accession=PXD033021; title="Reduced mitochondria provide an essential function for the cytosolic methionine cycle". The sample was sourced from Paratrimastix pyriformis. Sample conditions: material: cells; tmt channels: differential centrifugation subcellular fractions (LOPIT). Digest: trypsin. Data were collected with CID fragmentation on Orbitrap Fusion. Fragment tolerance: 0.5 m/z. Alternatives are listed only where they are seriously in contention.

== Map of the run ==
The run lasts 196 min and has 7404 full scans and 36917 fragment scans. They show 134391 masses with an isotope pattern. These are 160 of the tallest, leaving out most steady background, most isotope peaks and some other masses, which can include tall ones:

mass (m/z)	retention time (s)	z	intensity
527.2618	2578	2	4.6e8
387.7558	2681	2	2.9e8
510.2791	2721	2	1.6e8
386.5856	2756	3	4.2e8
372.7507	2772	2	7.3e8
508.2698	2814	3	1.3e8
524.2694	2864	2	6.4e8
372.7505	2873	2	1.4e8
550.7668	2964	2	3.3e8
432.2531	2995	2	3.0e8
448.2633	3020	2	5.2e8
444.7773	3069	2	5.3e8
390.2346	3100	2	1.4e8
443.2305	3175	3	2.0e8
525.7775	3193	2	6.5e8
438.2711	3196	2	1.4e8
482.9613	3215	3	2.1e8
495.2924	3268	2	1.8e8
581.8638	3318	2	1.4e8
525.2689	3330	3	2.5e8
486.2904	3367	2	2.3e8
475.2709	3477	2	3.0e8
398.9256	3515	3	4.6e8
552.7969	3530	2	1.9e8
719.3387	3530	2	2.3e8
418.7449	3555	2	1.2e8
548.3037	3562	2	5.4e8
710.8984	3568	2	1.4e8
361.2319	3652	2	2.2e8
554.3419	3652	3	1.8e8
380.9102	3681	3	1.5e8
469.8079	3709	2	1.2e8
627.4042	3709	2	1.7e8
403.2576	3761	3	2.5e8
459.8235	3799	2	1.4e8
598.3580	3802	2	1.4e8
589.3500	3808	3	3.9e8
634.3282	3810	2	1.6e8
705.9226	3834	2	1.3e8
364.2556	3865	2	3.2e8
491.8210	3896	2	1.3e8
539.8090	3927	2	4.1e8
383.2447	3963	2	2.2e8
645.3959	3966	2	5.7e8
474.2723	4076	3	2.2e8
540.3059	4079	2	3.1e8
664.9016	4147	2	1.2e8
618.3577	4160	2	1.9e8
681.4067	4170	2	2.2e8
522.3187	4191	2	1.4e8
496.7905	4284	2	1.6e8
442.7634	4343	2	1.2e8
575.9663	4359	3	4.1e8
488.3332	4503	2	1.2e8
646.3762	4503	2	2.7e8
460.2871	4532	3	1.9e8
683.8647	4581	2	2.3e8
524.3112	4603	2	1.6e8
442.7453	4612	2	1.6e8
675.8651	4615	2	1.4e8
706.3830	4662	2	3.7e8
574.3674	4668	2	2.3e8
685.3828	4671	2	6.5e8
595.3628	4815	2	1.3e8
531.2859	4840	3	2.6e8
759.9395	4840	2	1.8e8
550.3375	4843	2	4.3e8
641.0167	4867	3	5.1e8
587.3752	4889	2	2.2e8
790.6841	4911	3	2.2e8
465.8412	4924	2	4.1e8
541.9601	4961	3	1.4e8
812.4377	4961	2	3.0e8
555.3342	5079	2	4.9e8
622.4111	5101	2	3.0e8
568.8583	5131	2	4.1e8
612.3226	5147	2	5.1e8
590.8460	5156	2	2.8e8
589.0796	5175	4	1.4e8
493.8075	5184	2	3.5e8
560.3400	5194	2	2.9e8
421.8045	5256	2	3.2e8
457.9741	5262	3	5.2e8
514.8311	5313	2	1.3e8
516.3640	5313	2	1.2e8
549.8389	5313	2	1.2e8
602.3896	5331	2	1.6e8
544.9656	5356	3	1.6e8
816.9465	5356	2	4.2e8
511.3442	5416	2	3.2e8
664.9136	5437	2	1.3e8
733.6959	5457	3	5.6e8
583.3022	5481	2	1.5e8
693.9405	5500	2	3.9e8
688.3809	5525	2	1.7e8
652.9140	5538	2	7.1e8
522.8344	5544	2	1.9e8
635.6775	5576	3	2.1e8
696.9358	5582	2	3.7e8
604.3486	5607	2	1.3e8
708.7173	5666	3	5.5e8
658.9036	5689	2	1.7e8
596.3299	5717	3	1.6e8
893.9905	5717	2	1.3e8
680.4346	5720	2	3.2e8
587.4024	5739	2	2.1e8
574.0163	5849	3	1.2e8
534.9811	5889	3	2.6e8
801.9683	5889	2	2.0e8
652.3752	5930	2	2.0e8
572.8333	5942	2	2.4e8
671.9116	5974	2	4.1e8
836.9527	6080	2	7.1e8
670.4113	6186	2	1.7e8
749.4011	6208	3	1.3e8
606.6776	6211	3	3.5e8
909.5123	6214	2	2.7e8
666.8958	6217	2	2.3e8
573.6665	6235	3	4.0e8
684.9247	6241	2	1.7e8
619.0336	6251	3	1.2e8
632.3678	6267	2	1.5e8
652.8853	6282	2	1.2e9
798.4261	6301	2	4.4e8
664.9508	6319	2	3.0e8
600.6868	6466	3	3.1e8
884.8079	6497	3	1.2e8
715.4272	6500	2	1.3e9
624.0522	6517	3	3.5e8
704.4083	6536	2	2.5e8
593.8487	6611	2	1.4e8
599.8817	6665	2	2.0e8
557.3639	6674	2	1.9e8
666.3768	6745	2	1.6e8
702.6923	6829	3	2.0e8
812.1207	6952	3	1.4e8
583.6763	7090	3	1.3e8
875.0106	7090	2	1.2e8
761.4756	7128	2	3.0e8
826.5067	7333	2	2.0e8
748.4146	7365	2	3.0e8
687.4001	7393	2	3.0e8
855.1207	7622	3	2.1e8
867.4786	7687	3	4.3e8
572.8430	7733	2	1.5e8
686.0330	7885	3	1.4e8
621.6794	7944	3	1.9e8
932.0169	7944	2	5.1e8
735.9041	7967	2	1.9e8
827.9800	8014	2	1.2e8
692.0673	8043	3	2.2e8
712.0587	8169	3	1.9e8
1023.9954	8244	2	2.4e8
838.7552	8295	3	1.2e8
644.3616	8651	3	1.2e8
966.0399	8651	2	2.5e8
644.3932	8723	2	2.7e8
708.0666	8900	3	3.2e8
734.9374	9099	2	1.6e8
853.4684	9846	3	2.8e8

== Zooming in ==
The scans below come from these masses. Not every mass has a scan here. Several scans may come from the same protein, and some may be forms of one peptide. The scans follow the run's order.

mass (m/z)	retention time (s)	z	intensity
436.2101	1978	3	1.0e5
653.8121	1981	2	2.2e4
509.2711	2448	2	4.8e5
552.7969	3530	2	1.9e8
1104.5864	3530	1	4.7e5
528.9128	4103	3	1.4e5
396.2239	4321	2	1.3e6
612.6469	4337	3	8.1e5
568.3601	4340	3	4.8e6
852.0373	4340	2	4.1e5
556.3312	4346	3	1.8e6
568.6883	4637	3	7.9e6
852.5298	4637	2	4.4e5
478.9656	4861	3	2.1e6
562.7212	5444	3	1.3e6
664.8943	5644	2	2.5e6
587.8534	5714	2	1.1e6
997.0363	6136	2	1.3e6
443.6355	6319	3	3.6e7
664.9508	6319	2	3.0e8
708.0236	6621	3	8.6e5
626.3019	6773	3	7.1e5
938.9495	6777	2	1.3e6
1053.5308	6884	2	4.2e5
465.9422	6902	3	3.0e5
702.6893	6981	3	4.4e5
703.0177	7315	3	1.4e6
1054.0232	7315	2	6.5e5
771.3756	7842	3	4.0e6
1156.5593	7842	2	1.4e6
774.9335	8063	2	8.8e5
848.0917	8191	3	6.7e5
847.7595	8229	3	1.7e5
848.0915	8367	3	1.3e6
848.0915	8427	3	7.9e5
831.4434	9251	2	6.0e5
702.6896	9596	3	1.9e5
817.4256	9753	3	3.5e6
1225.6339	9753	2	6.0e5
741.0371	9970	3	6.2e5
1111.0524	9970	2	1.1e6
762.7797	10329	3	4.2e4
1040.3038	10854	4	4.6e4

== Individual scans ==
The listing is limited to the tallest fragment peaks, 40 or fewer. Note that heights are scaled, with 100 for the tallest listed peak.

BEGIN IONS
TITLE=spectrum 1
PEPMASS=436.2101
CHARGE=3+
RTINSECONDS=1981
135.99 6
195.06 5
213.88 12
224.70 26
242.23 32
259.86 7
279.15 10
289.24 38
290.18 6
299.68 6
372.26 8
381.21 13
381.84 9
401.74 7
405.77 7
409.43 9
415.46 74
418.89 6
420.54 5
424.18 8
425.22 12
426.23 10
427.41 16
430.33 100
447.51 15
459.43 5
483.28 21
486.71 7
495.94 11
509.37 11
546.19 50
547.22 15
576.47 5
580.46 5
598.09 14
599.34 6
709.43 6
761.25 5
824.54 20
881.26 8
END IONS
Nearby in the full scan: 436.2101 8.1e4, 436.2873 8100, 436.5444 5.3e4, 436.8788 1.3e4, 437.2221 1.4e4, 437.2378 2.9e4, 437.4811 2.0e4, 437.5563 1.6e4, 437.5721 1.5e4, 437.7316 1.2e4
Top hit: (+229.16)-C(+57.02)GVYDGHGGR, 99%
Interpreted peaks:
| m/z | ion |
|---|---|
| 135.99 | imm(Y) |
| 213.88 | y4 2+ |
| 242.23 | y5 2+ |
| 289.24 | y3 |
| 299.68 | y6 2+ |
| 372.26 | y7-H2O 2+ |
| 381.21 | y7 2+ |
| 430.33 | p-H2O 3+ |
| 459.43 | y9 2+ |
| 483.28 | y5 |
| 546.19 | b3 |
| 547.22 | b3 M+1 |
| 598.09 | y6 |
| 709.43 | b4 |
| 761.25 | y7 |
| 824.54 | b5 |
| 881.26 | b6 |

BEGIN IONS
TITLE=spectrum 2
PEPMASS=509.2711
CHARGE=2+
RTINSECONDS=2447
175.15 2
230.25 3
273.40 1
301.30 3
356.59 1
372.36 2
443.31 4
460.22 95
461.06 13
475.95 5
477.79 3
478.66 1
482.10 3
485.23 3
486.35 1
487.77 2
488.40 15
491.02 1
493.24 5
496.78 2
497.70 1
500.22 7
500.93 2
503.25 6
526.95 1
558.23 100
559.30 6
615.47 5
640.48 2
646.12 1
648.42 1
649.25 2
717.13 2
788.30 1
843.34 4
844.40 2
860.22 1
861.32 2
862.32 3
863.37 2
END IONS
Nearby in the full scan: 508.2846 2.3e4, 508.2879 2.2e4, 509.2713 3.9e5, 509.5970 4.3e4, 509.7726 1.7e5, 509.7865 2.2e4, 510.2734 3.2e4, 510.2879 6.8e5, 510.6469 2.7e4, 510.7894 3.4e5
Top hit: (+229.16)-AAADGPMR, 99%
Interpreted peaks:
| m/z | ion |
|---|---|
| 175.15 | y1 |
| 301.30 | b1 |
| 372.36 | b2 |
| 460.22 | y4 |
| 461.06 | y4 M+1 |
| 558.23 | b4 |
| 559.30 | b4 M+1 |
| 615.47 | b5 |
| 843.34 | b7 |
| 844.40 | b7 M+1 |

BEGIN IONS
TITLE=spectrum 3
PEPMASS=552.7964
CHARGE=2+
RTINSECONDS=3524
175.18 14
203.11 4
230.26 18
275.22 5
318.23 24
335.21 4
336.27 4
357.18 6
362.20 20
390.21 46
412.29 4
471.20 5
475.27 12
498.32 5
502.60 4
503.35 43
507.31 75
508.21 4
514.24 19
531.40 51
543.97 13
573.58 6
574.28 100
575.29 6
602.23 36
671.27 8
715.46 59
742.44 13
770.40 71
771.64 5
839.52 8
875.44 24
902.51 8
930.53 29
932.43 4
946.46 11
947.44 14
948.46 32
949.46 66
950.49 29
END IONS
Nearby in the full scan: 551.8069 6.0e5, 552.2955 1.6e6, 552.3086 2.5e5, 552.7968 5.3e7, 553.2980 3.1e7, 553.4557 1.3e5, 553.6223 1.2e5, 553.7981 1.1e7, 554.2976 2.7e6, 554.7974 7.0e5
Top hit: (+229.16)-C(+57.02)LAPVC(+57.02)R, 99%
Interpreted peaks:
| m/z | ion |
|---|---|
| 175.18 | y1 |
| 318.23 | y2-NH3 |
| 335.21 | y2 |
| 362.20 | a1 |
| 390.21 | b1 |
| 475.27 | a2 |
| 503.35 | b2 |
| 514.24 | y4-NH3 |
| 531.40 | y4 |
| 543.97 | p-H2O 2+ |
| 574.28 | b3 |
| 575.29 | b3 M+1 |
| 602.23 | y5 |
| 671.27 | b4 |
| 715.46 | y6 |
| 742.44 | a5 |
| 770.40 | b5 |
| 902.51 | a6 |
| 930.53 | b6 |

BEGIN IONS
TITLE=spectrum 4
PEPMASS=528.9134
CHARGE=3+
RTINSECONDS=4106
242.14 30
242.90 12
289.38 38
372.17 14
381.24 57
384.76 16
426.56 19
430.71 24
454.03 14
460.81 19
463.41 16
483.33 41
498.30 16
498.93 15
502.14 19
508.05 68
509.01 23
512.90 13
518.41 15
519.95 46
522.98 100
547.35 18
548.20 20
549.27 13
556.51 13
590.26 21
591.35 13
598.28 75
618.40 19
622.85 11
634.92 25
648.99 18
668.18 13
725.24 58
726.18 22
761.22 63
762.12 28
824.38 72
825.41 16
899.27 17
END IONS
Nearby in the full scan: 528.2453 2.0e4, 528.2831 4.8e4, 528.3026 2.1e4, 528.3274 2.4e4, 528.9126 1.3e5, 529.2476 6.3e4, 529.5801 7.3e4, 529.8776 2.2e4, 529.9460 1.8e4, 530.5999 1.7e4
Compared with scan 1, the neutral mass is about 278.11 Da heavier. The peaks in common include scan 1's y3, y5, y5 2+, y6, y7 and y7 2+. Moved by the same mass: scan 1's b3 to 824.38 (b5 here).
Top hit: (+229.16)-MFC(+57.02)GVYDGHGGR, 99%
Interpreted peaks:
| m/z | ion |
|---|---|
| 242.14 | y5 2+ |
| 289.38 | y3 |
| 381.24 | y7 2+ |
| 430.71 | y8 2+ |
| 483.33 | y5 |
| 508.05 | b2 |
| 509.01 | b2 M+1 |
| 522.98 | p-H2O 3+ |
| 598.28 | y6 |
| 648.99 | b9 2+ |
| 668.18 | b3 |
| 725.24 | b4 |
| 726.18 | b4 M+1 |
| 761.22 | y7 |
| 762.12 | y7 M+1 |
| 824.38 | b5 |
| 825.41 | b5 M+1 |

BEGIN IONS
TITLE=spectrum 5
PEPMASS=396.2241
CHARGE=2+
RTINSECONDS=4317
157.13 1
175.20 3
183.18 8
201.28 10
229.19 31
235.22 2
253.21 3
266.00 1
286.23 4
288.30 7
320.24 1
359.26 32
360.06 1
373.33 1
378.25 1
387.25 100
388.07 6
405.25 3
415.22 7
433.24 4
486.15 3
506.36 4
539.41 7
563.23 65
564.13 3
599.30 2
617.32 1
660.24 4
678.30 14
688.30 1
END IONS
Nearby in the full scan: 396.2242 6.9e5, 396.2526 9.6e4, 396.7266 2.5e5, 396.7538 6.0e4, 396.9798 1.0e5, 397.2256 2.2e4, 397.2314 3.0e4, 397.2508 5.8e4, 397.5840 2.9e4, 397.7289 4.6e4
Top hit: LDGFALR, 99%
Interpreted peaks:
| m/z | ion |
|---|---|
| 157.13 | y1-H2O |
| 175.20 | y1 |
| 201.28 | a2 |
| 229.19 | b2 |
| 286.23 | b3 |
| 288.30 | y2 |
| 359.26 | y3 |
| 387.25 | p-H2O 2+ |
| 405.25 | a4 |
| 415.22 | b4-H2O |
| 433.24 | b4 |
| 486.15 | b5-H2O |
| 506.36 | y4 |
| 563.23 | y5 |
| 564.13 | y5 M+1 |
| 678.30 | y6 |

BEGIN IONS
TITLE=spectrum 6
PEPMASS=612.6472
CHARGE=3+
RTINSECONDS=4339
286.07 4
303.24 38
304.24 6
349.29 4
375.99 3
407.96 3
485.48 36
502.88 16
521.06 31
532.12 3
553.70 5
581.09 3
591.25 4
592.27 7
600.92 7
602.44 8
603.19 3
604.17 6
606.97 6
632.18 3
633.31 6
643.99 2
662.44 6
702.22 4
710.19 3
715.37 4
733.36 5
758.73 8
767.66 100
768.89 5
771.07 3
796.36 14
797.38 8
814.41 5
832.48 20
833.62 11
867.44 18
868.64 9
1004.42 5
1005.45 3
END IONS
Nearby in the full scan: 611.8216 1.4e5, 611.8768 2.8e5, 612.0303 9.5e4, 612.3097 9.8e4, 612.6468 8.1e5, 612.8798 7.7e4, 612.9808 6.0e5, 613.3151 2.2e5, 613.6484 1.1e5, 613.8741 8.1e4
Top hit: (+229.16)-GLMTTVHAYTNDQR, 99%
Interpreted peaks:
| m/z | ion |
|---|---|
| 303.24 | y2 |
| 485.48 | b7 2+ |
| 502.88 | y8 2+ |
| 521.06 | b8 2+ |
| 602.44 | b9 2+ |
| 633.31 | y5 |
| 715.37 | b5-H2O |
| 733.36 | b5 |
| 767.66 | b12 2+ |
| 796.36 | y6 |
| 797.38 | y6 M+1 |
| 814.41 | b6-H2O |
| 832.48 | b6 |
| 833.62 | b6 M+1 |
| 867.44 | y7 |
| 1004.42 | y8 |
| 1005.45 | y8 M+1 |

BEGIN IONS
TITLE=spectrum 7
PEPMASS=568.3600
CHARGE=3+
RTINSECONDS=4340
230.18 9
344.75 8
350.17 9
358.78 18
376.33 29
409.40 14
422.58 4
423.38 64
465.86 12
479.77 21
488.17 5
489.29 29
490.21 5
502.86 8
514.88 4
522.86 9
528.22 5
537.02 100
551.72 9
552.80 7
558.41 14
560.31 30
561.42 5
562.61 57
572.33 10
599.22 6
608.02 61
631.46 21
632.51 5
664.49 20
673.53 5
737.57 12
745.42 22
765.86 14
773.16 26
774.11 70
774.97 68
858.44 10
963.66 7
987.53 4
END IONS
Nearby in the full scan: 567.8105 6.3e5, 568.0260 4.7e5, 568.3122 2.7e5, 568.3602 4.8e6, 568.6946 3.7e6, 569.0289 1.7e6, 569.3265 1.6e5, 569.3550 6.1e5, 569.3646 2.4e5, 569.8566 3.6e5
Top hit: (+229.16)-K(+229.16)EEINAAIK(+229.16), 99%
Interpreted peaks:
| m/z | ion |
|---|---|
| 358.78 | b2 2+ |
| 376.33 | y1 |
| 423.38 | b3 2+ |
| 479.77 | b4 2+ |
| 489.29 | y2 |
| 490.21 | y2 M+1 |
| 537.02 | b5 2+ |
| 560.31 | y3 |
| 561.42 | y3 M+1 |
| 562.61 | p-H2O 3+ |
| 572.33 | b6 2+ |
| 608.02 | b7 2+ |
| 631.46 | y4 |
| 632.51 | y4 M+1 |
| 664.49 | b8 2+ |
| 745.42 | y5 |
| 858.44 | y6 |
| 987.53 | y7 |

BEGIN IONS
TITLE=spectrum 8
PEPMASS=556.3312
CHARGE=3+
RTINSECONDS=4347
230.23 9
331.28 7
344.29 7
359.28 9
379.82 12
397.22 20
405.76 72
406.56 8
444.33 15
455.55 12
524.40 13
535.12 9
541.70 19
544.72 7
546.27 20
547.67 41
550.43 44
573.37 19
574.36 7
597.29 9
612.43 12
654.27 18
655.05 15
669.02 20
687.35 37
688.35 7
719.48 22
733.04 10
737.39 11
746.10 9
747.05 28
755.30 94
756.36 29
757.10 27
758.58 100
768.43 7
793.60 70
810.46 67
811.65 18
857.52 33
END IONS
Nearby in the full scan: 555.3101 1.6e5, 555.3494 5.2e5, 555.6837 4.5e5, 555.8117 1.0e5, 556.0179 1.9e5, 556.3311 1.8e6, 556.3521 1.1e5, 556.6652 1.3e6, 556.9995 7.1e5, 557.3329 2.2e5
Top hit: (+229.16)-TIENAVPVVRPSR, 99%
Interpreted peaks:
| m/z | ion |
|---|---|
| 331.28 | b1 |
| 344.29 | b4 2+ |
| 359.28 | y3 |
| 405.76 | y7 2+ |
| 444.33 | b2 |
| 455.55 | y8 2+ |
| 547.67 | y10 2+ |
| 550.43 | p-H2O 3+ |
| 573.37 | b3 |
| 574.36 | b3 M+1 |
| 612.43 | y11 2+ |
| 669.02 | y12 2+ |
| 687.35 | b4 |
| 688.35 | b4 M+1 |
| 747.05 | b12 2+ |
| 758.58 | b5 |
| 810.46 | y7 |
| 811.65 | y7 M+1 |
| 857.52 | b6 |

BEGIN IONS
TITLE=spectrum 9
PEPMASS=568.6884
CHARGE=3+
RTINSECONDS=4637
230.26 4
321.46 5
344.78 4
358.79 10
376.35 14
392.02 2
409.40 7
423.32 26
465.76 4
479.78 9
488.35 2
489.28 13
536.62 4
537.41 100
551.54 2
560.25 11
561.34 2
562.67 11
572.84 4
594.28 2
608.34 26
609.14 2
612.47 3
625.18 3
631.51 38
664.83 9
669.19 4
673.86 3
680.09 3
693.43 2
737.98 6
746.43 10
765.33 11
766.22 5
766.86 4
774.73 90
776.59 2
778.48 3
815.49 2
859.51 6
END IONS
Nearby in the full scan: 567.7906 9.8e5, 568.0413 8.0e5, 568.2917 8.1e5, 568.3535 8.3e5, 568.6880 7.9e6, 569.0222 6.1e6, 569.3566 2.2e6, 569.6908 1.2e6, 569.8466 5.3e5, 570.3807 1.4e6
Relative to scan 7, the neutral mass is about 0.99 Da heavier. Recurring here: scan 7's b4 2+, b5 2+, b7 2+, b8 2+, y1, y2, y3 and y4.
Top hit: (+229.16)-K(+229.16)EEIN(+0.98)AAIK(+229.16), 99%
Interpreted peaks:
| m/z | ion |
|---|---|
| 358.79 | b2 2+ |
| 376.35 | y1 |
| 423.32 | b3 2+ |
| 479.78 | b4 2+ |
| 489.28 | y2 |
| 537.41 | b5 2+ |
| 560.25 | y3 |
| 561.34 | y3 M+1 |
| 562.67 | p-H2O 3+ |
| 572.84 | b6 2+ |
| 608.34 | b7 2+ |
| 631.51 | y4 |
| 664.83 | b8 2+ |
| 746.43 | y5 |
| 859.51 | y6 |

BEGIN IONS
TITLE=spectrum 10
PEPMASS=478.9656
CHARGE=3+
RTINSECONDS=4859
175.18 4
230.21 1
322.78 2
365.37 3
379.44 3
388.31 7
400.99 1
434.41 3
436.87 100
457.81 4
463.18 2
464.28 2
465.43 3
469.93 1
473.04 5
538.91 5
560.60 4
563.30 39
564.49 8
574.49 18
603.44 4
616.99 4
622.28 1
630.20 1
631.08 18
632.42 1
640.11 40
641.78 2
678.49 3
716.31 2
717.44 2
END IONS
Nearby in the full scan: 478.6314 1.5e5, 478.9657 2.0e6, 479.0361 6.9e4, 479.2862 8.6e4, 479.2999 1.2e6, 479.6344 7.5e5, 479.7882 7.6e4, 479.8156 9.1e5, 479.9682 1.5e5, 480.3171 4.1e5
Compared with scan 5, this peptide measures about 643.44 Da heavier. Recurring here: that scan's y1, y5 and y6.
Top hit: (+229.16)-GK(+229.16)LDGFALR, 99%
Interpreted peaks:
| m/z | ion |
|---|---|
| 175.18 | y1 |
| 322.78 | b2 2+ |
| 379.44 | b3 2+ |
| 436.87 | b4 2+ |
| 465.43 | b5 2+ |
| 538.91 | b6 2+ |
| 563.30 | y5 |
| 564.49 | y5 M+1 |
| 574.49 | b7 2+ |
| 631.08 | b8 2+ |
| 678.49 | y6 |

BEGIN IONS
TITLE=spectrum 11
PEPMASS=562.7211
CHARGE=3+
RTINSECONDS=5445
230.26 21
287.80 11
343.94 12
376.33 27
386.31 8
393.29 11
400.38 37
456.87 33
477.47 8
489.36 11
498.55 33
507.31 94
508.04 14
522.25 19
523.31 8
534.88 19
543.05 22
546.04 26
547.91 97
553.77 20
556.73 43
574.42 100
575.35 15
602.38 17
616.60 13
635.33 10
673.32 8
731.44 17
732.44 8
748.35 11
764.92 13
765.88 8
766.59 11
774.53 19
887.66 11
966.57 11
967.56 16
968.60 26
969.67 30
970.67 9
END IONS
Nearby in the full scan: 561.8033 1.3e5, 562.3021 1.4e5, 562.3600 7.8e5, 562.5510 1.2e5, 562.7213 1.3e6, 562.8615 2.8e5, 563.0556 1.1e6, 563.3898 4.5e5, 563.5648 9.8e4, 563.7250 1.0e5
Top hit: (+229.16)-K(+229.16)VIITVPTK(+229.16), 99%
Interpreted peaks:
| m/z | ion |
|---|---|
| 287.80 | y3 2+ |
| 343.94 | b2 2+ |
| 376.33 | y1 |
| 400.38 | b3 2+ |
| 456.87 | b4 2+ |
| 477.47 | y2 |
| 498.55 | b5-H2O 2+ |
| 507.31 | b5 2+ |
| 547.91 | b6-H2O 2+ |
| 574.42 | y3 |
| 575.35 | y3 M+1 |
| 673.32 | y4 |
| 774.53 | y5 |
| 887.66 | y6 |

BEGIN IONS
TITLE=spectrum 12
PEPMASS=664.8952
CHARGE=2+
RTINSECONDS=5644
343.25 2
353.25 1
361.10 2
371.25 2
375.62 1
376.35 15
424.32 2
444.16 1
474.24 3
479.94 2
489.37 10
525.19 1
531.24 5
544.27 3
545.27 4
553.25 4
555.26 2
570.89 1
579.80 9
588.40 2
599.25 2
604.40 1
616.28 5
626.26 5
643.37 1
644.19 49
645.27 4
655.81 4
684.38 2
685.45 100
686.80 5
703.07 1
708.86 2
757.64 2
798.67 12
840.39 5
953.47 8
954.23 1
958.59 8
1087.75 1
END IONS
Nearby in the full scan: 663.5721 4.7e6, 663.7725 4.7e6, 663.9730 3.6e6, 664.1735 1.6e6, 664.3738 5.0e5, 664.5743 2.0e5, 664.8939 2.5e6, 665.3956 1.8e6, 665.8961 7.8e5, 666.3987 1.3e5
Top hit: AVAEC(+57.02)LPVLK(+229.16), 99%
Interpreted peaks:
| m/z | ion |
|---|---|
| 343.25 | a4 |
| 376.35 | y1 |
| 489.37 | y2 |
| 531.24 | b5 |
| 544.27 | y7 2+ |
| 579.80 | y8 2+ |
| 588.40 | y3 |
| 616.28 | a6 |
| 626.26 | b6-H2O |
| 644.19 | b6 |
| 645.27 | b6 M+1 |
| 655.81 | p-H2O 2+ |
| 685.45 | y4 |
| 798.67 | y5 |
| 840.39 | b8 |
| 953.47 | b9 |
| 958.59 | y6 |

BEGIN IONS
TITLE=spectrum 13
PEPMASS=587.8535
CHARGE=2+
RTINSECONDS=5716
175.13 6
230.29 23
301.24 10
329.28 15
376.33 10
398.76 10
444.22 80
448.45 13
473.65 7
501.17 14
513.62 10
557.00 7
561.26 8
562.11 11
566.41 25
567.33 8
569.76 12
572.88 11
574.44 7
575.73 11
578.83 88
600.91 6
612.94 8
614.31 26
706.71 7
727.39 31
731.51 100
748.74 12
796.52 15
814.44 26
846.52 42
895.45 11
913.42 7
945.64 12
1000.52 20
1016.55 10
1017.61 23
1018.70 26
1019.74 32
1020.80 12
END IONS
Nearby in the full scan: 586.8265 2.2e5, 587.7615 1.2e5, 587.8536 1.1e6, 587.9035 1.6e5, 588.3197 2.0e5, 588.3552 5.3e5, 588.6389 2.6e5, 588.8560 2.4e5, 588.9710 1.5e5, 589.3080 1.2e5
Top hit: (+229.16)-VN(+0.98)GILSVSR, 99%
Interpreted peaks:
| m/z | ion |
|---|---|
| 175.13 | y1 |
| 301.24 | a1 |
| 329.28 | b1 |
| 444.22 | b2 |
| 448.45 | y4 |
| 501.17 | b3 |
| 561.26 | y5 |
| 578.83 | p-H2O 2+ |
| 614.31 | b4 |
| 727.39 | b5 |
| 731.51 | y7 |
| 796.52 | b6-H2O |
| 814.44 | b6 |
| 846.52 | y8 |
| 895.45 | b7-H2O |
| 913.42 | b7 |
| 1000.52 | b8 |

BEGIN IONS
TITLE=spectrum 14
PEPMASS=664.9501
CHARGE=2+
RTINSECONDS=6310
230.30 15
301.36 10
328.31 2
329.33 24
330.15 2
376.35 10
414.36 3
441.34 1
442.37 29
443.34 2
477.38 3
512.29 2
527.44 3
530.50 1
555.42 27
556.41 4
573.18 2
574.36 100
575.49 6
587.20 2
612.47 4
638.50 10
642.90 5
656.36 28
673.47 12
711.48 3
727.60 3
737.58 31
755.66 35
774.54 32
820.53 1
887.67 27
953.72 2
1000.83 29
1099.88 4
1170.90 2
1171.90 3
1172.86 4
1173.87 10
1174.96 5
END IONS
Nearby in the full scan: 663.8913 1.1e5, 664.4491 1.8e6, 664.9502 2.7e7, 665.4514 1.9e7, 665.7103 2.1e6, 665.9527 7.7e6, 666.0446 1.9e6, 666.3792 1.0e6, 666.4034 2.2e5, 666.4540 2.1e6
Against scan 11, this peptide measures about 357.26 Da lighter. The peaks in common include scan 11's y1, y2, y3, y4, y5 and y6.
Top hit: (+229.16)-VIITVPTK(+229.16), 99%
Interpreted peaks:
| m/z | ion |
|---|---|
| 301.36 | a1 |
| 329.33 | b1 |
| 376.35 | y1 |
| 414.36 | a2 |
| 442.37 | b2 |
| 443.34 | b2 M+1 |
| 477.38 | y2 |
| 527.44 | a3 |
| 555.42 | b3 |
| 574.36 | y3 |
| 575.49 | y3 M+1 |
| 638.50 | b4-H2O |
| 673.47 | y4 |
| 727.60 | a5 |
| 737.58 | b5-H2O |
| 755.66 | b5 |
| 774.54 | y5 |
| 887.67 | y6 |
| 953.72 | b7 |
| 1000.83 | y7 |

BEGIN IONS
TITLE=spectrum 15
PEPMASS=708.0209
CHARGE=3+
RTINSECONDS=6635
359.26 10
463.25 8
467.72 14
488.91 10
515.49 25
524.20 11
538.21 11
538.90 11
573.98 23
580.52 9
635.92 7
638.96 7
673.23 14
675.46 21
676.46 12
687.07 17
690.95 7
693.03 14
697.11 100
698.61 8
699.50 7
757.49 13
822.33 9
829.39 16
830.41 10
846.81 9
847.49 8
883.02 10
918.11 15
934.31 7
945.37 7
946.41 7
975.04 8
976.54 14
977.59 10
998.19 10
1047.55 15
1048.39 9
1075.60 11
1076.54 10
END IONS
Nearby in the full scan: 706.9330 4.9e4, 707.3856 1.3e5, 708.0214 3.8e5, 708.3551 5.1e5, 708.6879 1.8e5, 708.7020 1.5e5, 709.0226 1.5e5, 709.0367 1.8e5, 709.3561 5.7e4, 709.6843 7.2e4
Top hit: (+229.16)-DVC(+57.02)DNTIVM(+15.99)GVNEAALR, 90%
Interpreted peaks:
| m/z | ion |
|---|---|
| 359.26 | y3 |
| 488.91 | y9 2+ |
| 538.21 | y10 2+ |
| 573.98 | b8 2+ |
| 829.39 | y8 |
| 830.41 | y8 M+1 |
| 846.81 | b13 2+ |
| 918.11 | b15 2+ |
| 934.31 | b6 |
| 976.54 | y9 |
| 977.59 | y9 M+1 |
| 1047.55 | b7 |
| 1048.39 | b7 M+1 |
| 1075.60 | y10 |

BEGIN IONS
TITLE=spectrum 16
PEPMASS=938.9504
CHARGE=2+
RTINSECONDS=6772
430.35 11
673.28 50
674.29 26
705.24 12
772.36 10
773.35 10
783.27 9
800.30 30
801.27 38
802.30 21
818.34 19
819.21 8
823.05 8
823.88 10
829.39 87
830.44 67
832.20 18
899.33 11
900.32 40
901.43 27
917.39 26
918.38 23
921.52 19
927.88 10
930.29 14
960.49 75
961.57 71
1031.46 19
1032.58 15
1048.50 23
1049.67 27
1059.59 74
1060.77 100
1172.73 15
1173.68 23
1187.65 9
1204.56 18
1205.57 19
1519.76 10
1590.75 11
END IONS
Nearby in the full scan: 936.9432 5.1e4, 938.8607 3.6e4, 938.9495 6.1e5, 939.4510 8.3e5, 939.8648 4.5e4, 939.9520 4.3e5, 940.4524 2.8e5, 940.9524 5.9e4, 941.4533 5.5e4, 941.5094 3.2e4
Top hit: DVC(+57.02)DNTIVMGVNEAALR, 99%
Interpreted peaks:
| m/z | ion |
|---|---|
| 430.35 | y4 |
| 673.28 | y6 |
| 674.29 | y6 M+1 |
| 705.24 | b6 |
| 772.36 | y7 |
| 800.30 | b7-H2O |
| 801.27 | b7-NH3 |
| 802.30 | b7-NH3 M+1 |
| 818.34 | b7 |
| 819.21 | b7 M+1 |
| 823.05 | y15-H2O 2+ |
| 829.39 | y8 |
| 832.20 | y15 2+ |
| 899.33 | b8-H2O |
| 917.39 | b8 |
| 960.49 | y9 |
| 1031.46 | b9-NH3 |
| 1032.58 | b9-NH3 M+1 |
| 1048.50 | b9 |
| 1059.59 | y10 |
| 1172.73 | y11 |
| 1204.56 | b11 |

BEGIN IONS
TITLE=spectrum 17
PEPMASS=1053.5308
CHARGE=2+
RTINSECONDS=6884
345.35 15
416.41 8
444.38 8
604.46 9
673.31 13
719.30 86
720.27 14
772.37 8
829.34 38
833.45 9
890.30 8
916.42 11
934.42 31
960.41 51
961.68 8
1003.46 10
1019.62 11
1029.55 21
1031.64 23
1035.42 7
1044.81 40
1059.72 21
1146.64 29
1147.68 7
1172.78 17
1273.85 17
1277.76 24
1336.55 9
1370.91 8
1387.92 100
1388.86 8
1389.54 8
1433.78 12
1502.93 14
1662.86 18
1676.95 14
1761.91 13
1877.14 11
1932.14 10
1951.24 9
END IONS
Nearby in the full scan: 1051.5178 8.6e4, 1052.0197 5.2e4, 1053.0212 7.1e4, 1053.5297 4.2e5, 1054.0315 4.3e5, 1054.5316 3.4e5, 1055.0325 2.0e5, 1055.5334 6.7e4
Compared with scan 16, the neutral mass is about 229.16 Da heavier. Shared peaks include scan 16's y6, y7, y8, y9, y10 and y11. Shifted by that mass: that scan's b6 to 934.42, b8 to 1146.64, b9 to 1277.76, b11 to 1433.78.
Top hit: (+229.16)-DVC(+57.02)DNTIVMGVNEAALR, 99%
Interpreted peaks:
| m/z | ion |
|---|---|
| 345.35 | b1 |
| 416.41 | a2 |
| 444.38 | b2 |
| 604.46 | b3 |
| 673.31 | y6 |
| 719.30 | b4 |
| 720.27 | b4 M+1 |
| 772.37 | y7 |
| 829.34 | y8 |
| 833.45 | b5 |
| 916.42 | b6-H2O |
| 934.42 | b6 |
| 960.41 | y9 |
| 1019.62 | a7 |
| 1029.55 | b7-H2O |
| 1044.81 | p-H2O 2+ |
| 1059.72 | y10 |
| 1146.64 | b8 |
| 1147.68 | b8 M+1 |
| 1172.78 | y11 |
| 1273.85 | y12 |
| 1277.76 | b9 |
| 1370.91 | y13-NH3 |
| 1387.92 | y13 |
| 1388.86 | y13 M+1 |
| 1433.78 | b11 |
| 1502.93 | y14 |
| 1662.86 | y15 |
| 1676.95 | b13 |
| 1761.91 | y16 |
| 1932.14 | b16 |

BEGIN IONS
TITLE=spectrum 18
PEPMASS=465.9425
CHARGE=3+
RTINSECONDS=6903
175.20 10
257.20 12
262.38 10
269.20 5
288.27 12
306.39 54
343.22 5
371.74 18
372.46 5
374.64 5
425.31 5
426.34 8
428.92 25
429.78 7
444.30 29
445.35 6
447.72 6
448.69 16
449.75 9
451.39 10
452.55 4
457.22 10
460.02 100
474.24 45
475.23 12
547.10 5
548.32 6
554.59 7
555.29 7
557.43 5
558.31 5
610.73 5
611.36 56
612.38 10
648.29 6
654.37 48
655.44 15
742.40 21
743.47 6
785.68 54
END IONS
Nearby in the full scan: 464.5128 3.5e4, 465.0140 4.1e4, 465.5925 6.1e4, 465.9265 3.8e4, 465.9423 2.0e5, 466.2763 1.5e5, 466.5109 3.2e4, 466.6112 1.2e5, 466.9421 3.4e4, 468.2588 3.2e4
Top hit: (+229.16)-LTPLMHWLR, 99%
Interpreted peaks:
| m/z | ion |
|---|---|
| 175.20 | y1 |
| 288.27 | y2 |
| 306.39 | y4 2+ |
| 343.22 | b1 |
| 371.74 | y5 2+ |
| 426.34 | b2-H2O |
| 444.30 | b2 |
| 445.35 | b2 M+1 |
| 457.22 | y3-NH3 |
| 460.02 | p-H2O 3+ |
| 474.24 | y3 |
| 475.23 | y3 M+1 |
| 611.36 | y4 or b8 2+ |
| 654.37 | b4 |
| 655.44 | b4 M+1 |
| 742.40 | y5 |
| 743.47 | y5 M+1 |
| 785.68 | b5 |

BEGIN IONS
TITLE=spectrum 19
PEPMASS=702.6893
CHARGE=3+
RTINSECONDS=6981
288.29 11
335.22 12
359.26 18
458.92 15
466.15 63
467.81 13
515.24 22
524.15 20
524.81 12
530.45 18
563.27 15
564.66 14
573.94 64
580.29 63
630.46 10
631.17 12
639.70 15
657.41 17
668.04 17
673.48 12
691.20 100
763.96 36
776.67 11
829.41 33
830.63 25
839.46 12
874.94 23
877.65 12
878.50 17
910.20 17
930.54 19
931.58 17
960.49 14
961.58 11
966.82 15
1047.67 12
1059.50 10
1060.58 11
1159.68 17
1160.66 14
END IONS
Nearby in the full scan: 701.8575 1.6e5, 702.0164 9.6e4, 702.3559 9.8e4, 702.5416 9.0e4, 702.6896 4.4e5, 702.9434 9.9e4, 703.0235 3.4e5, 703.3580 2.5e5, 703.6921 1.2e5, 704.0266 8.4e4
The same neutral mass as scan 17, in a different charge state, but 2 min later. Shared peaks include that scan's y6, y8, y9 and y10.
Top hit: (+229.16)-DVC(+57.02)DNTIVMGVNEAALR, 90%
Interpreted peaks:
| m/z | ion |
|---|---|
| 288.29 | y2 |
| 359.26 | y3 |
| 530.45 | y10 2+ |
| 573.94 | b8 2+ |
| 630.46 | b9-H2O 2+ |
| 639.70 | b9 2+ |
| 668.04 | b10 2+ |
| 673.48 | y6 |
| 829.41 | y8 |
| 910.20 | b15 2+ |
| 960.49 | y9 |
| 966.82 | b16 2+ |
| 1047.67 | b7 |
| 1059.50 | y10 |

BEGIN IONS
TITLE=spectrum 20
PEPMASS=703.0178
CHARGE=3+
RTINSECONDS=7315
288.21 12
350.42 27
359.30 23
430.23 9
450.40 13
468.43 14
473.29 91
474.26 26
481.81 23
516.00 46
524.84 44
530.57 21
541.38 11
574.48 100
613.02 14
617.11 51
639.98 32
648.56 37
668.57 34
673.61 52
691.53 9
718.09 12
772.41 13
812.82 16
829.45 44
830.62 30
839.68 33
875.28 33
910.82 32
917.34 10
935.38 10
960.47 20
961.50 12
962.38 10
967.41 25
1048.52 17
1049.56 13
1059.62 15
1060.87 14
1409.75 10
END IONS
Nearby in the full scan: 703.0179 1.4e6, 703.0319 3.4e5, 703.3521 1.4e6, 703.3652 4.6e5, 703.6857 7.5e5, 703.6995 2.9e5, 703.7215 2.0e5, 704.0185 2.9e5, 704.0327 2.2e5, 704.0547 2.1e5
Relative to scan 17, the neutral mass is about 0.98 Da heavier. Shared peaks include scan 17's y7, y8, y9 and y10.
Top hit: (+229.16)-DVC(+57.02)DN(+0.98)TIVMGVNEAALR, 90%
Interpreted peaks:
| m/z | ion |
|---|---|
| 288.21 | y2 |
| 359.30 | y3 |
| 430.23 | y4 |
| 468.43 | b6 2+ |
| 524.84 | b7 2+ |
| 530.57 | y10 2+ |
| 541.38 | y5-H2O |
| 574.48 | b8 2+ |
| 639.98 | b9 2+ |
| 668.57 | b10 2+ |
| 718.09 | b11 2+ |
| 772.41 | y7 |
| 829.45 | y8 |
| 830.62 | y8 M+1 |
| 839.68 | b13 2+ |
| 875.28 | b14 2+ |
| 910.82 | b15 2+ |
| 917.34 | b6-H2O |
| 935.38 | b6 |
| 960.47 | y9 |
| 961.50 | y9 M+1 |
| 967.41 | b16 2+ |
| 1048.52 | b7 |
| 1049.56 | b7 M+1 |
| 1059.62 | y10 |

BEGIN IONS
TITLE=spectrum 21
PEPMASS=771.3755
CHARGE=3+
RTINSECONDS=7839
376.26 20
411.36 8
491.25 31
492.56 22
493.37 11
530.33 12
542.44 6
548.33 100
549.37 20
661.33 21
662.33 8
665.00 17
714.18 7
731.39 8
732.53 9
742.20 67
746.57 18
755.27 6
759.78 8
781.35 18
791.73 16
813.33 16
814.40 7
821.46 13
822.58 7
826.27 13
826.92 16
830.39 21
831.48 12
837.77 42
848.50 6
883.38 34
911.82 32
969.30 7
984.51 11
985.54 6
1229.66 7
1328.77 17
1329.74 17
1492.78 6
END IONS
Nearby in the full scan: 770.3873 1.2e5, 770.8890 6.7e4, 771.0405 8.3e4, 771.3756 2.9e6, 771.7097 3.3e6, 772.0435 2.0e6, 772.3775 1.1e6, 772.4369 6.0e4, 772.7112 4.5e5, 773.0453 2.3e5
Top hit: EADGNMLVGNDIVYC(+57.02)LGDK(+229.16), 99%
Interpreted peaks:
| m/z | ion |
|---|---|
| 376.26 | y1 |
| 411.36 | y5 2+ |
| 491.25 | y2 |
| 530.33 | y3-H2O |
| 542.44 | y7 2+ |
| 548.33 | y3 |
| 549.37 | y3 M+1 |
| 661.33 | y4 |
| 662.33 | y4 M+1 |
| 665.00 | b13 2+ |
| 714.18 | b7-NH3 |
| 731.39 | b7 |
| 742.20 | y11 2+ |
| 746.57 | b14 2+ |
| 791.73 | y12 2+ |
| 813.33 | b8-NH3 |
| 814.40 | b8-NH3 M+1 |
| 821.46 | y5 |
| 822.58 | y5 M+1 |
| 826.27 | b15 2+ |
| 830.39 | b8 |
| 831.48 | b8 M+1 |
| 883.38 | b16 2+ |
| 911.82 | b17 2+ |
| 969.30 | b18 2+ |
| 984.51 | y6 |
| 985.54 | y6 M+1 |
| 1229.66 | b12 |
| 1328.77 | b13 |
| 1329.74 | b13 M+1 |

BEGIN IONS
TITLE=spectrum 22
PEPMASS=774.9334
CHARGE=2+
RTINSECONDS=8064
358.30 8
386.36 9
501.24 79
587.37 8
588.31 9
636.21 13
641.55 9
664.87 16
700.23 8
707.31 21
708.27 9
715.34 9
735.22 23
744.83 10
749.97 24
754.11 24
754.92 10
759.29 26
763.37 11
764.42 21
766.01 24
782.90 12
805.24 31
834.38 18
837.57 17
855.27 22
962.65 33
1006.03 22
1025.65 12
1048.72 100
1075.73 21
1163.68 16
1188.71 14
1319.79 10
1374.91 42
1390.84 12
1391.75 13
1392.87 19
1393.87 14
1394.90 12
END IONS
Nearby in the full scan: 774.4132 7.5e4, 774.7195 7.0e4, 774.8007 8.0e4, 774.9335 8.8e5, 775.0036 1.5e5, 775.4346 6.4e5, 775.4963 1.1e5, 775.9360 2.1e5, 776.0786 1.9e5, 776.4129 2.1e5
Top hit: (+229.16)-GVDSFVQILADR, 99%
Interpreted peaks:
| m/z | ion |
|---|---|
| 358.30 | a2 or y6 2+ |
| 386.36 | b2 |
| 501.24 | b3 |
| 587.37 | y5 |
| 588.31 | b4 |
| 707.31 | a5 |
| 715.34 | y6 |
| 735.22 | b5 |
| 766.01 | p-H2O 2+ |
| 834.38 | b6 |
| 962.65 | b7 |
| 1048.72 | y9 |
| 1075.73 | b8 |
| 1163.68 | y10 |
| 1188.71 | b9 |
| 1374.91 | b11 |

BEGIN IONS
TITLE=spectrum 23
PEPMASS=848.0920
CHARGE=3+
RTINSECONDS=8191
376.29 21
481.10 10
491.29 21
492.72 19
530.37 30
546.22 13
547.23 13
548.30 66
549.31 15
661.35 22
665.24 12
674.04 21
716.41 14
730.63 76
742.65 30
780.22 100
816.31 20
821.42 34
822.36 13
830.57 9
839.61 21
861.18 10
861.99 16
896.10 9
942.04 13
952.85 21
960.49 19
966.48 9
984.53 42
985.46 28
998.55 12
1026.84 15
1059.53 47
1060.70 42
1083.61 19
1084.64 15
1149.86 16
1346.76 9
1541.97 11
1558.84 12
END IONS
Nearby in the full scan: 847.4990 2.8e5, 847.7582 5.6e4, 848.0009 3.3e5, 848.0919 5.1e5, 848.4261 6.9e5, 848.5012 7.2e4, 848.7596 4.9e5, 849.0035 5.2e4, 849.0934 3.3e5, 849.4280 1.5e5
Compared with scan 21, this peptide measures about 230.15 Da heavier. Recurring here: scan 21's y1, y2, y3, y4, y5, y6 and y11 2+. Moved by the same mass, divided by the ion's charge: scan 21's b13 to 1558.84, b13 2+ to 780.22, b17 2+ to 1026.84.
Top hit: (+229.16)-EADGNMLVGN(+0.98)DIVYC(+57.02)LGDK(+229.16), 95%
Interpreted peaks:
| m/z | ion |
|---|---|
| 376.29 | y1 |
| 491.29 | y2 |
| 492.72 | y6 2+ |
| 530.37 | y3-H2O or b8 2+ |
| 548.30 | y3 |
| 549.31 | y3 M+1 |
| 661.35 | y4 |
| 674.04 | b11 2+ |
| 716.41 | b5 |
| 730.63 | b12 2+ |
| 742.65 | y11 2+ |
| 780.22 | b13 2+ |
| 821.42 | y5 |
| 822.36 | y5 M+1 |
| 839.61 | y13-H2O 2+ |
| 960.49 | b7 |
| 966.48 | y6-H2O |
| 984.53 | y6 |
| 985.46 | y6 M+1 |
| 1026.84 | b17 2+ |
| 1059.53 | b8 |
| 1083.61 | y7 |
| 1084.64 | y7 M+1 |
| 1558.84 | b13 |

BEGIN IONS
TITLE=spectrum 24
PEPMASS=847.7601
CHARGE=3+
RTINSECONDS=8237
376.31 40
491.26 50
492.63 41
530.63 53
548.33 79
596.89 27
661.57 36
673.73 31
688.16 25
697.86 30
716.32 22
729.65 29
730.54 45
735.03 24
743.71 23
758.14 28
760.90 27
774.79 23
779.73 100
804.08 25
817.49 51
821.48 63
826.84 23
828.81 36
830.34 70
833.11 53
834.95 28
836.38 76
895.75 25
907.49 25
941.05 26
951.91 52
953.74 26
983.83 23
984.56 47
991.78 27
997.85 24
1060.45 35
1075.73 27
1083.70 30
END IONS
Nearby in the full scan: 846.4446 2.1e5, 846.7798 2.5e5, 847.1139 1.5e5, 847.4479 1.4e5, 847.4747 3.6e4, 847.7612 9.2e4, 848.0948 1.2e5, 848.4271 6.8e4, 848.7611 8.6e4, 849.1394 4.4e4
Against scan 21, the neutral mass is about 229.15 Da heavier. Recurring here: that scan's y1, y2, y3, y4, y5 and y6. Moved by the same mass, divided by the ion's charge: that scan's b13 2+ to 779.73, b15 2+ to 941.05, b16 2+ to 997.85.
Top hit: (+229.16)-EADGNMLVGNDIVYC(+57.02)LGDK(+229.16), 90%
Interpreted peaks:
| m/z | ion |
|---|---|
| 376.31 | y1 |
| 491.26 | y2 |
| 548.33 | y3 |
| 661.57 | y4 |
| 673.73 | b11 2+ |
| 716.32 | b5 |
| 779.73 | b13 2+ |
| 821.48 | y5 |
| 830.34 | b6-NH3 |
| 941.05 | b15 2+ |
| 984.56 | y6 |
| 997.85 | b16 2+ |
| 1083.70 | y7 or b18 2+ |

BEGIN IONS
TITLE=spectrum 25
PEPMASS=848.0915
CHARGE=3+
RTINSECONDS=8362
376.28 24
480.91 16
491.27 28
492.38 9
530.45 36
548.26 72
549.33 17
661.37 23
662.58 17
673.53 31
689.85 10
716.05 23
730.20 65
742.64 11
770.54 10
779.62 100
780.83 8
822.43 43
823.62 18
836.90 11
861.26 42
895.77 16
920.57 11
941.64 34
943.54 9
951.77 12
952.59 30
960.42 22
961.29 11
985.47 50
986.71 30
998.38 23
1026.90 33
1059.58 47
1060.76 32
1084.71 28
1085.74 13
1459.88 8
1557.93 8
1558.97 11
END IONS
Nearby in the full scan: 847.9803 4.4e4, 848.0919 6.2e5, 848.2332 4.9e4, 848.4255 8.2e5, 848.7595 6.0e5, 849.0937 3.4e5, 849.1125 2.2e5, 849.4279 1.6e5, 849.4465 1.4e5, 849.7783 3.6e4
Top hit: not identified

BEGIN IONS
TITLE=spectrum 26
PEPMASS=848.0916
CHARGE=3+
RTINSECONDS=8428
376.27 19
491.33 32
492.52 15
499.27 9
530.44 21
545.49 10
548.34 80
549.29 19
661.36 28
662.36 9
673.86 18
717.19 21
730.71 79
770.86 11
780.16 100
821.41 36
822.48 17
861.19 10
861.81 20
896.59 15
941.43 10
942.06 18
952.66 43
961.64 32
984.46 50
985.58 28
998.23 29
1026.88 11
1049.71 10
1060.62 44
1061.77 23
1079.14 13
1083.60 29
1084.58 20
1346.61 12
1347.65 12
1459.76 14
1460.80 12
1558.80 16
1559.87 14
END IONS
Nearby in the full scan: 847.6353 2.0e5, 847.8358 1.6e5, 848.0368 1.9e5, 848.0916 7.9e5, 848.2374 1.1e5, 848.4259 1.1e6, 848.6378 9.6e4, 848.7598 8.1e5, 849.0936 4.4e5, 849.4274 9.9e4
Same precursor as scan 23, but 4 min later. A modification may sit on another residue here, which would move the fragments between the two sites. Shared peaks include that scan's b17 2+, y1, y2, y3, y4, y5, y6 and y7.
Top hit: (+229.16)-EADGN(+0.98)MLVGNDIVYC(+57.02)LGDK(+229.16), 95%
Interpreted peaks:
| m/z | ion |
|---|---|
| 376.27 | y1 |
| 491.33 | y2 |
| 548.34 | y3 |
| 549.29 | y3 M+1 |
| 661.36 | y4 |
| 662.36 | y4 M+1 |
| 673.86 | b11 2+ |
| 730.71 | b12 2+ |
| 770.86 | b13-H2O 2+ |
| 780.16 | b13 2+ |
| 821.41 | y5 |
| 822.48 | y5 M+1 |
| 861.81 | b14 2+ |
| 941.43 | b15 2+ |
| 961.64 | b7 |
| 984.46 | y6 |
| 985.58 | y6 M+1 |
| 998.23 | b16 2+ |
| 1026.88 | b17 2+ |
| 1060.62 | b8 |
| 1061.77 | b8 M+1 |
| 1083.60 | y7 |
| 1084.58 | y7 M+1 |
| 1346.61 | b11 |
| 1347.65 | b11 M+1 |
| 1459.76 | b12 |
| 1460.80 | b12 M+1 |
| 1558.80 | b13 |
| 1559.87 | b13 M+1 |

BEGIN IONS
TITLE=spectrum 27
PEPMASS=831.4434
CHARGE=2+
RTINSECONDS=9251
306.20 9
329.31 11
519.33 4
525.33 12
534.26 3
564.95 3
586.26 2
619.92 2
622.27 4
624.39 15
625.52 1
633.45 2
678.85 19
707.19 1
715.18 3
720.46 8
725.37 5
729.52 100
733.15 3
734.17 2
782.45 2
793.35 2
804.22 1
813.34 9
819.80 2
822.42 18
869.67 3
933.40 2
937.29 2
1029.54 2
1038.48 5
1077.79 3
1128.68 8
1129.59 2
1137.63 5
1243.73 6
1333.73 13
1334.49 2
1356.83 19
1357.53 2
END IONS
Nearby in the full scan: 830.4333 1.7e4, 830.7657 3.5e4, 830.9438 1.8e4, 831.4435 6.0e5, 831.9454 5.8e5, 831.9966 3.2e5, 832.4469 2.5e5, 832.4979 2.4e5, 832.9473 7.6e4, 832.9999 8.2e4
Top hit: (+229.16)-VPVVTGSC(+57.02)VDLTW, 99%
Interpreted peaks:
| m/z | ion |
|---|---|
| 306.20 | y2 |
| 329.31 | b1 |
| 525.33 | b3 |
| 534.26 | y4 |
| 624.39 | b4 |
| 625.52 | b4 M+1 |
| 633.45 | y5 |
| 782.45 | b6 |
| 793.35 | y6 |
| 822.42 | p-H2O 2+ |
| 869.67 | b7 |
| 1029.54 | b8 |
| 1038.48 | y9 |
| 1128.68 | b9 |
| 1129.59 | b9 M+1 |
| 1137.63 | y10 |
| 1243.73 | b10 |
| 1333.73 | y12 |
| 1356.83 | b11 |

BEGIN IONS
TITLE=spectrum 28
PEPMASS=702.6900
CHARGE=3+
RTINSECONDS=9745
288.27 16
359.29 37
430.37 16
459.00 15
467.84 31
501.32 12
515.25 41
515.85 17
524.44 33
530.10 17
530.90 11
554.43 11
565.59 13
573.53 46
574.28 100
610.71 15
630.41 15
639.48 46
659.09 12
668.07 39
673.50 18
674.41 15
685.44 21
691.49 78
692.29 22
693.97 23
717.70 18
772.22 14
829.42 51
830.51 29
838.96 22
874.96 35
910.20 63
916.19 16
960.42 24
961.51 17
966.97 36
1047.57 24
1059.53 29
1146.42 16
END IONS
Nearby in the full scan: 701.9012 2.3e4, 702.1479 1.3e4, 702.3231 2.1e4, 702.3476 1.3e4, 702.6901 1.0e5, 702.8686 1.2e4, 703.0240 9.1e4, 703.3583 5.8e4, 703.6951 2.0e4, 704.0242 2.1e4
The same neutral mass as scan 17, at another charge, but 48 min later. Recurring here: scan 17's b8, y6, y7, y8, y9 and y10.
Top hit: (+229.16)-DVC(+57.02)DNTIVMGVNEAALR, 99%
Interpreted peaks:
| m/z | ion |
|---|---|
| 288.27 | y2 |
| 359.29 | y3 |
| 430.37 | y4 |
| 467.84 | b6 2+ |
| 524.44 | b7 2+ |
| 530.10 | y10 2+ |
| 574.28 | b8 2+ |
| 630.41 | b9-H2O 2+ |
| 639.48 | b9 2+ |
| 659.09 | b10-H2O 2+ |
| 668.07 | b10 2+ |
| 673.50 | y6 |
| 685.44 | y13-H2O 2+ |
| 717.70 | b11 2+ |
| 772.22 | y7 |
| 829.42 | y8 |
| 830.51 | y8 M+1 |
| 838.96 | b13 2+ |
| 910.20 | b15 2+ |
| 960.42 | y9 |
| 961.51 | y9 M+1 |
| 966.97 | b16 2+ |
| 1047.57 | b7 |
| 1059.53 | y10 |
| 1146.42 | b8 |

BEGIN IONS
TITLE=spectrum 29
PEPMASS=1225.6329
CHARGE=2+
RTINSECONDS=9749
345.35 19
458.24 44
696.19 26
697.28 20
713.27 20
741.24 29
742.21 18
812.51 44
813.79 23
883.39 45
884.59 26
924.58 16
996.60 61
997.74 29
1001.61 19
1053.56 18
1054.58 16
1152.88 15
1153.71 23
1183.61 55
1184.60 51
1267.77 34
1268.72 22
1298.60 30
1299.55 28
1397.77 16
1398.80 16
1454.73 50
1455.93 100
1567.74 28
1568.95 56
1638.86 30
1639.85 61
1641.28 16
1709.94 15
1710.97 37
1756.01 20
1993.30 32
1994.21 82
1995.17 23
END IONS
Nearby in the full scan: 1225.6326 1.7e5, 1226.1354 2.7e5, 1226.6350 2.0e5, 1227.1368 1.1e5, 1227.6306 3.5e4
Top hit: (+229.16)-DLPWAALGVDC(+57.02)VVESTGIYR, 99%
Interpreted peaks:
| m/z | ion |
|---|---|
| 345.35 | b1 |
| 458.24 | b2 |
| 696.19 | y6 |
| 713.27 | a4 |
| 741.24 | b4 |
| 812.51 | b5 |
| 883.39 | b6 |
| 884.59 | b6 M+1 |
| 924.58 | y8 |
| 996.60 | b7 |
| 997.74 | b7 M+1 |
| 1053.56 | b8 |
| 1152.88 | b9 |
| 1183.61 | y10 |
| 1184.60 | y10 M+1 |
| 1267.77 | b10 |
| 1268.72 | b10 M+1 |
| 1298.60 | y11 |
| 1299.55 | y11 M+1 |
| 1397.77 | y12 |
| 1398.80 | y12 M+1 |
| 1454.73 | y13 |
| 1567.74 | y14 |
| 1638.86 | y15 |
| 1709.94 | y16 |
| 1993.30 | y18 |

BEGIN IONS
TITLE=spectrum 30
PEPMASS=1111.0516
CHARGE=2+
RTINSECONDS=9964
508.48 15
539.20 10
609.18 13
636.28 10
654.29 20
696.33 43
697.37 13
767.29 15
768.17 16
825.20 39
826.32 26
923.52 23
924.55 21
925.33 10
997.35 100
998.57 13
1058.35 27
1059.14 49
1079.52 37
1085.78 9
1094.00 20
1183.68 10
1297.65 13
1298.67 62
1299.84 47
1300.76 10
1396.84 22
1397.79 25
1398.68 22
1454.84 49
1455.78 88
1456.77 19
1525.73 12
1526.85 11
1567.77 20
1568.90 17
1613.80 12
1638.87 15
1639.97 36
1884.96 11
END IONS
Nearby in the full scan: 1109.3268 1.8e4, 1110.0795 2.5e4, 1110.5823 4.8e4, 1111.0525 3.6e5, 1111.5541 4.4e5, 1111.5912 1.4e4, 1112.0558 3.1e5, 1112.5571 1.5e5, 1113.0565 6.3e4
Relative to scan 29, the neutral mass is about 229.16 Da lighter. Shared peaks include that scan's y6, y10, y11, y12, y13, y14 and y15. Shifted by that mass: scan 29's b6 to 654.29, b7 to 767.29, b9 to 923.52.
Top hit: DLPWAALGVDC(+57.02)VVESTGIYR, 99%
Interpreted peaks:
| m/z | ion |
|---|---|
| 508.48 | y4 |
| 609.18 | y5 |
| 636.28 | b6-H2O |
| 654.29 | b6 |
| 696.33 | y6 |
| 697.37 | y6 M+1 |
| 767.29 | b7 |
| 825.20 | y7 |
| 826.32 | y7 M+1 |
| 923.52 | b9 |
| 997.35 | y18 2+ |
| 1183.68 | y10 |
| 1297.65 | b12 |
| 1298.67 | y11 |
| 1299.84 | y11 M+1 |
| 1396.84 | b13 |
| 1397.79 | y12 |
| 1398.68 | y12 M+1 |
| 1454.84 | y13 |
| 1525.73 | b14 |
| 1526.85 | b14 M+1 |
| 1567.77 | y14 |
| 1568.90 | y14 M+1 |
| 1638.87 | y15 |

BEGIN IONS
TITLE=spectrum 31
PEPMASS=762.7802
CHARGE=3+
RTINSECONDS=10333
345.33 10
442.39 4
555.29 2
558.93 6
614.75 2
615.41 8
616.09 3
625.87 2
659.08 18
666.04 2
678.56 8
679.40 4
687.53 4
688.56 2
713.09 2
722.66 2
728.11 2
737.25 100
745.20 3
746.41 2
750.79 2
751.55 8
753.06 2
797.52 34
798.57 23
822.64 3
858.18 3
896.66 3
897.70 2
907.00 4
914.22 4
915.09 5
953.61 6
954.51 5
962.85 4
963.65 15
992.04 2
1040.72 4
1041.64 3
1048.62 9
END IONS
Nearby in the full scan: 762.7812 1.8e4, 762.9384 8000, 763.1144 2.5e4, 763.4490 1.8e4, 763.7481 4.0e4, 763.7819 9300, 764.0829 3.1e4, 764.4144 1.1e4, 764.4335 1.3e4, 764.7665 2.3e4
Top hit: no reliable match

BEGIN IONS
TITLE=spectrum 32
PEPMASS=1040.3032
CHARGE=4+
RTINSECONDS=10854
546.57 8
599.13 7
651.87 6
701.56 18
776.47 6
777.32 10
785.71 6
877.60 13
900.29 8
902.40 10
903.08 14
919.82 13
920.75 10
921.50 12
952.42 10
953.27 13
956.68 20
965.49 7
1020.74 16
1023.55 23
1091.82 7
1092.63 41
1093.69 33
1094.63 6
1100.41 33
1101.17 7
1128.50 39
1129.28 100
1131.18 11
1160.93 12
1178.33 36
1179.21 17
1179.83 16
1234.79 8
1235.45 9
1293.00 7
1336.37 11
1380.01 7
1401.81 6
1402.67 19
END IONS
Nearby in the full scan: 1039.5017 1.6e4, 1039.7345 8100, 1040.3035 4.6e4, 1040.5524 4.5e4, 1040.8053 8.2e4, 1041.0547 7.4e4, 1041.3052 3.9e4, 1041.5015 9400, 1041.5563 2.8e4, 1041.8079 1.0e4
Top hit: (+229.16)-GILDYTAEPIVSSDIVGC(+57.02)QASSIFDGLSTMVIGK(+229.16)R, 90%
Interpreted peaks:
| m/z | ion |
|---|---|
| 651.87 | b10 2+ |
| 701.56 | b11 2+ |
| 777.32 | y12 2+ |
| 919.82 | y24 3+ |
| 953.27 | y25 3+ |
| 1092.63 | b8 |
| 1093.69 | b8 M+1 |
| 1100.41 | y18 2+ |
| 1128.50 | y19 2+ |
| 1178.33 | y20 2+ |
| 1234.79 | y21 2+ |
| 1401.81 | b11 |

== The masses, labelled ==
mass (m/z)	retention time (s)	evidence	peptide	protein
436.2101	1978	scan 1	(+229.16)-C(+57.02)GVYDGHGGR	PPM-type phosphatase domain-containing protein (A0ABQ8UVP2)
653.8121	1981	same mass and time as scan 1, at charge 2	(+229.16)-C(+57.02)GVYDGHGGR	PPM-type phosphatase domain-containing protein (A0ABQ8UVP2)
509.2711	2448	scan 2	(+229.16)-AAADGPMR	GAPDH3
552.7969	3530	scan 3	(+229.16)-C(+57.02)LAPVC(+57.02)R	GAPDH3
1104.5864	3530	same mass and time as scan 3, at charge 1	(+229.16)-C(+57.02)LAPVC(+57.02)R	GAPDH3
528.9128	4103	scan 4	(+229.16)-MFC(+57.02)GVYDGHGGR	PPM-type phosphatase domain-containing protein (A0ABQ8UVP2)
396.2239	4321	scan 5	LDGFALR	GAPDH3
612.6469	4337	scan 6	(+229.16)-GLMTTVHAYTNDQR	GAPDH3
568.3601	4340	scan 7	(+229.16)-K(+229.16)EEINAAIK(+229.16)	GAPDH3
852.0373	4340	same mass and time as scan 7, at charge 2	(+229.16)-K(+229.16)EEINAAIK(+229.16)	GAPDH3
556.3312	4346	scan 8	(+229.16)-TIENAVPVVRPSR	Uncharacterized protein (A0ABQ8ULW4)
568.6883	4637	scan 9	(+229.16)-K(+229.16)EEIN(+0.98)AAIK(+229.16)	GAPDH3
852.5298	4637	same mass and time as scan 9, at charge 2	(+229.16)-K(+229.16)EEIN(+0.98)AAIK(+229.16)	GAPDH3
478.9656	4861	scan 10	(+229.16)-GK(+229.16)LDGFALR	GAPDH3
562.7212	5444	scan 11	(+229.16)-K(+229.16)VIITVPTK(+229.16)	GAPDH3
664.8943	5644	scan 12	AVAEC(+57.02)LPVLK(+229.16)	GAPDH3
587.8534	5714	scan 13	(+229.16)-VN(+0.98)GILSVSR	PPM-type phosphatase domain-containing protein (A0ABQ8UVP2)
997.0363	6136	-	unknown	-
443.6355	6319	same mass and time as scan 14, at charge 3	(+229.16)-VIITVPTK(+229.16)	GAPDH3
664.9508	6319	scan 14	(+229.16)-VIITVPTK(+229.16)	GAPDH3
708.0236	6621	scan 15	(+229.16)-DVC(+57.02)DNTIVM(+15.99)GVNEAALR	GAPDH3
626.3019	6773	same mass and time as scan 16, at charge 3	DVC(+57.02)DNTIVMGVNEAALR	GAPDH3
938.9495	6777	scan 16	DVC(+57.02)DNTIVMGVNEAALR	GAPDH3
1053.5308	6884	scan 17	(+229.16)-DVC(+57.02)DNTIVMGVNEAALR	GAPDH3
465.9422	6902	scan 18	(+229.16)-LTPLMHWLR	Uncharacterized protein (A0ABQ8ULW4)
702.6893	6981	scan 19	(+229.16)-DVC(+57.02)DNTIVMGVNEAALR	GAPDH3
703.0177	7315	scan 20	(+229.16)-DVC(+57.02)DN(+0.98)TIVMGVNEAALR	GAPDH3
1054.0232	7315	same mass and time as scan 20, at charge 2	(+229.16)-DVC(+57.02)DN(+0.98)TIVMGVNEAALR	GAPDH3
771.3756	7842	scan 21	EADGNMLVGNDIVYC(+57.02)LGDK(+229.16)	GAPDH3
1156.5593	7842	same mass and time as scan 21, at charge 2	EADGNMLVGNDIVYC(+57.02)LGDK(+229.16)	GAPDH3
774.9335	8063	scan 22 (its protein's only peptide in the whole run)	(+229.16)-GVDSFVQILADR	General vesicular transport factor (A0ABQ8UJJ9) (rests on one peptide)
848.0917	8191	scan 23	(+229.16)-EADGNMLVGN(+0.98)DIVYC(+57.02)LGDK(+229.16)	GAPDH3
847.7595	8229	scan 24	(+229.16)-EADGNMLVGNDIVYC(+57.02)LGDK(+229.16)	GAPDH3
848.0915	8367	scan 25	unknown	-
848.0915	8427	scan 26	(+229.16)-EADGN(+0.98)MLVGNDIVYC(+57.02)LGDK(+229.16)	GAPDH3
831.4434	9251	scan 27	(+229.16)-VPVVTGSC(+57.02)VDLTW	GAPDH3
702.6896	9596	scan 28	(+229.16)-DVC(+57.02)DNTIVMGVNEAALR	GAPDH3
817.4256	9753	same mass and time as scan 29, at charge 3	(+229.16)-DLPWAALGVDC(+57.02)VVESTGIYR	GAPDH3
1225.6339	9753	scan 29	(+229.16)-DLPWAALGVDC(+57.02)VVESTGIYR	GAPDH3
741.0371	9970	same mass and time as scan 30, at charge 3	DLPWAALGVDC(+57.02)VVESTGIYR	GAPDH3
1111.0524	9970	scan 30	DLPWAALGVDC(+57.02)VVESTGIYR	GAPDH3
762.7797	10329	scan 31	unknown	-
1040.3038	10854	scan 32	(+229.16)-GILDYTAEPIVSSDIVGC(+57.02)QASSIFDGLSTMVIGK(+229.16)R	GAPDH3

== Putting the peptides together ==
- Scans 1, 4 and 13: 3 peptides of PPM-type phosphatase domain-containing protein (PAPYR_430, A0ABQ8UVP2). These scans cover residues 553-564 and 683-691 of its 774 residues.
- Scans 2, 3, 5, 6, 7, 9, 10, 11, 12, 14, 15, 16, 17, 19, 20, 21, 23, 24, 26, 27, 28, 29, 30 and 32: 14 peptides of Glyceraldehyde-3-phosphate dehydrogenase (GAPDH3, A0SNX1). These scans cover residues 69-87, 92-111, 131-156, 171-177, 188-201, 230-261 and 269-320 of its 351 residues.
- Scans 8 and 18: 2 peptides of Uncharacterized protein (PAPYR_3552, A0ABQ8ULW4). These scans cover residues 172-180 and 539-551 of its 683 residues.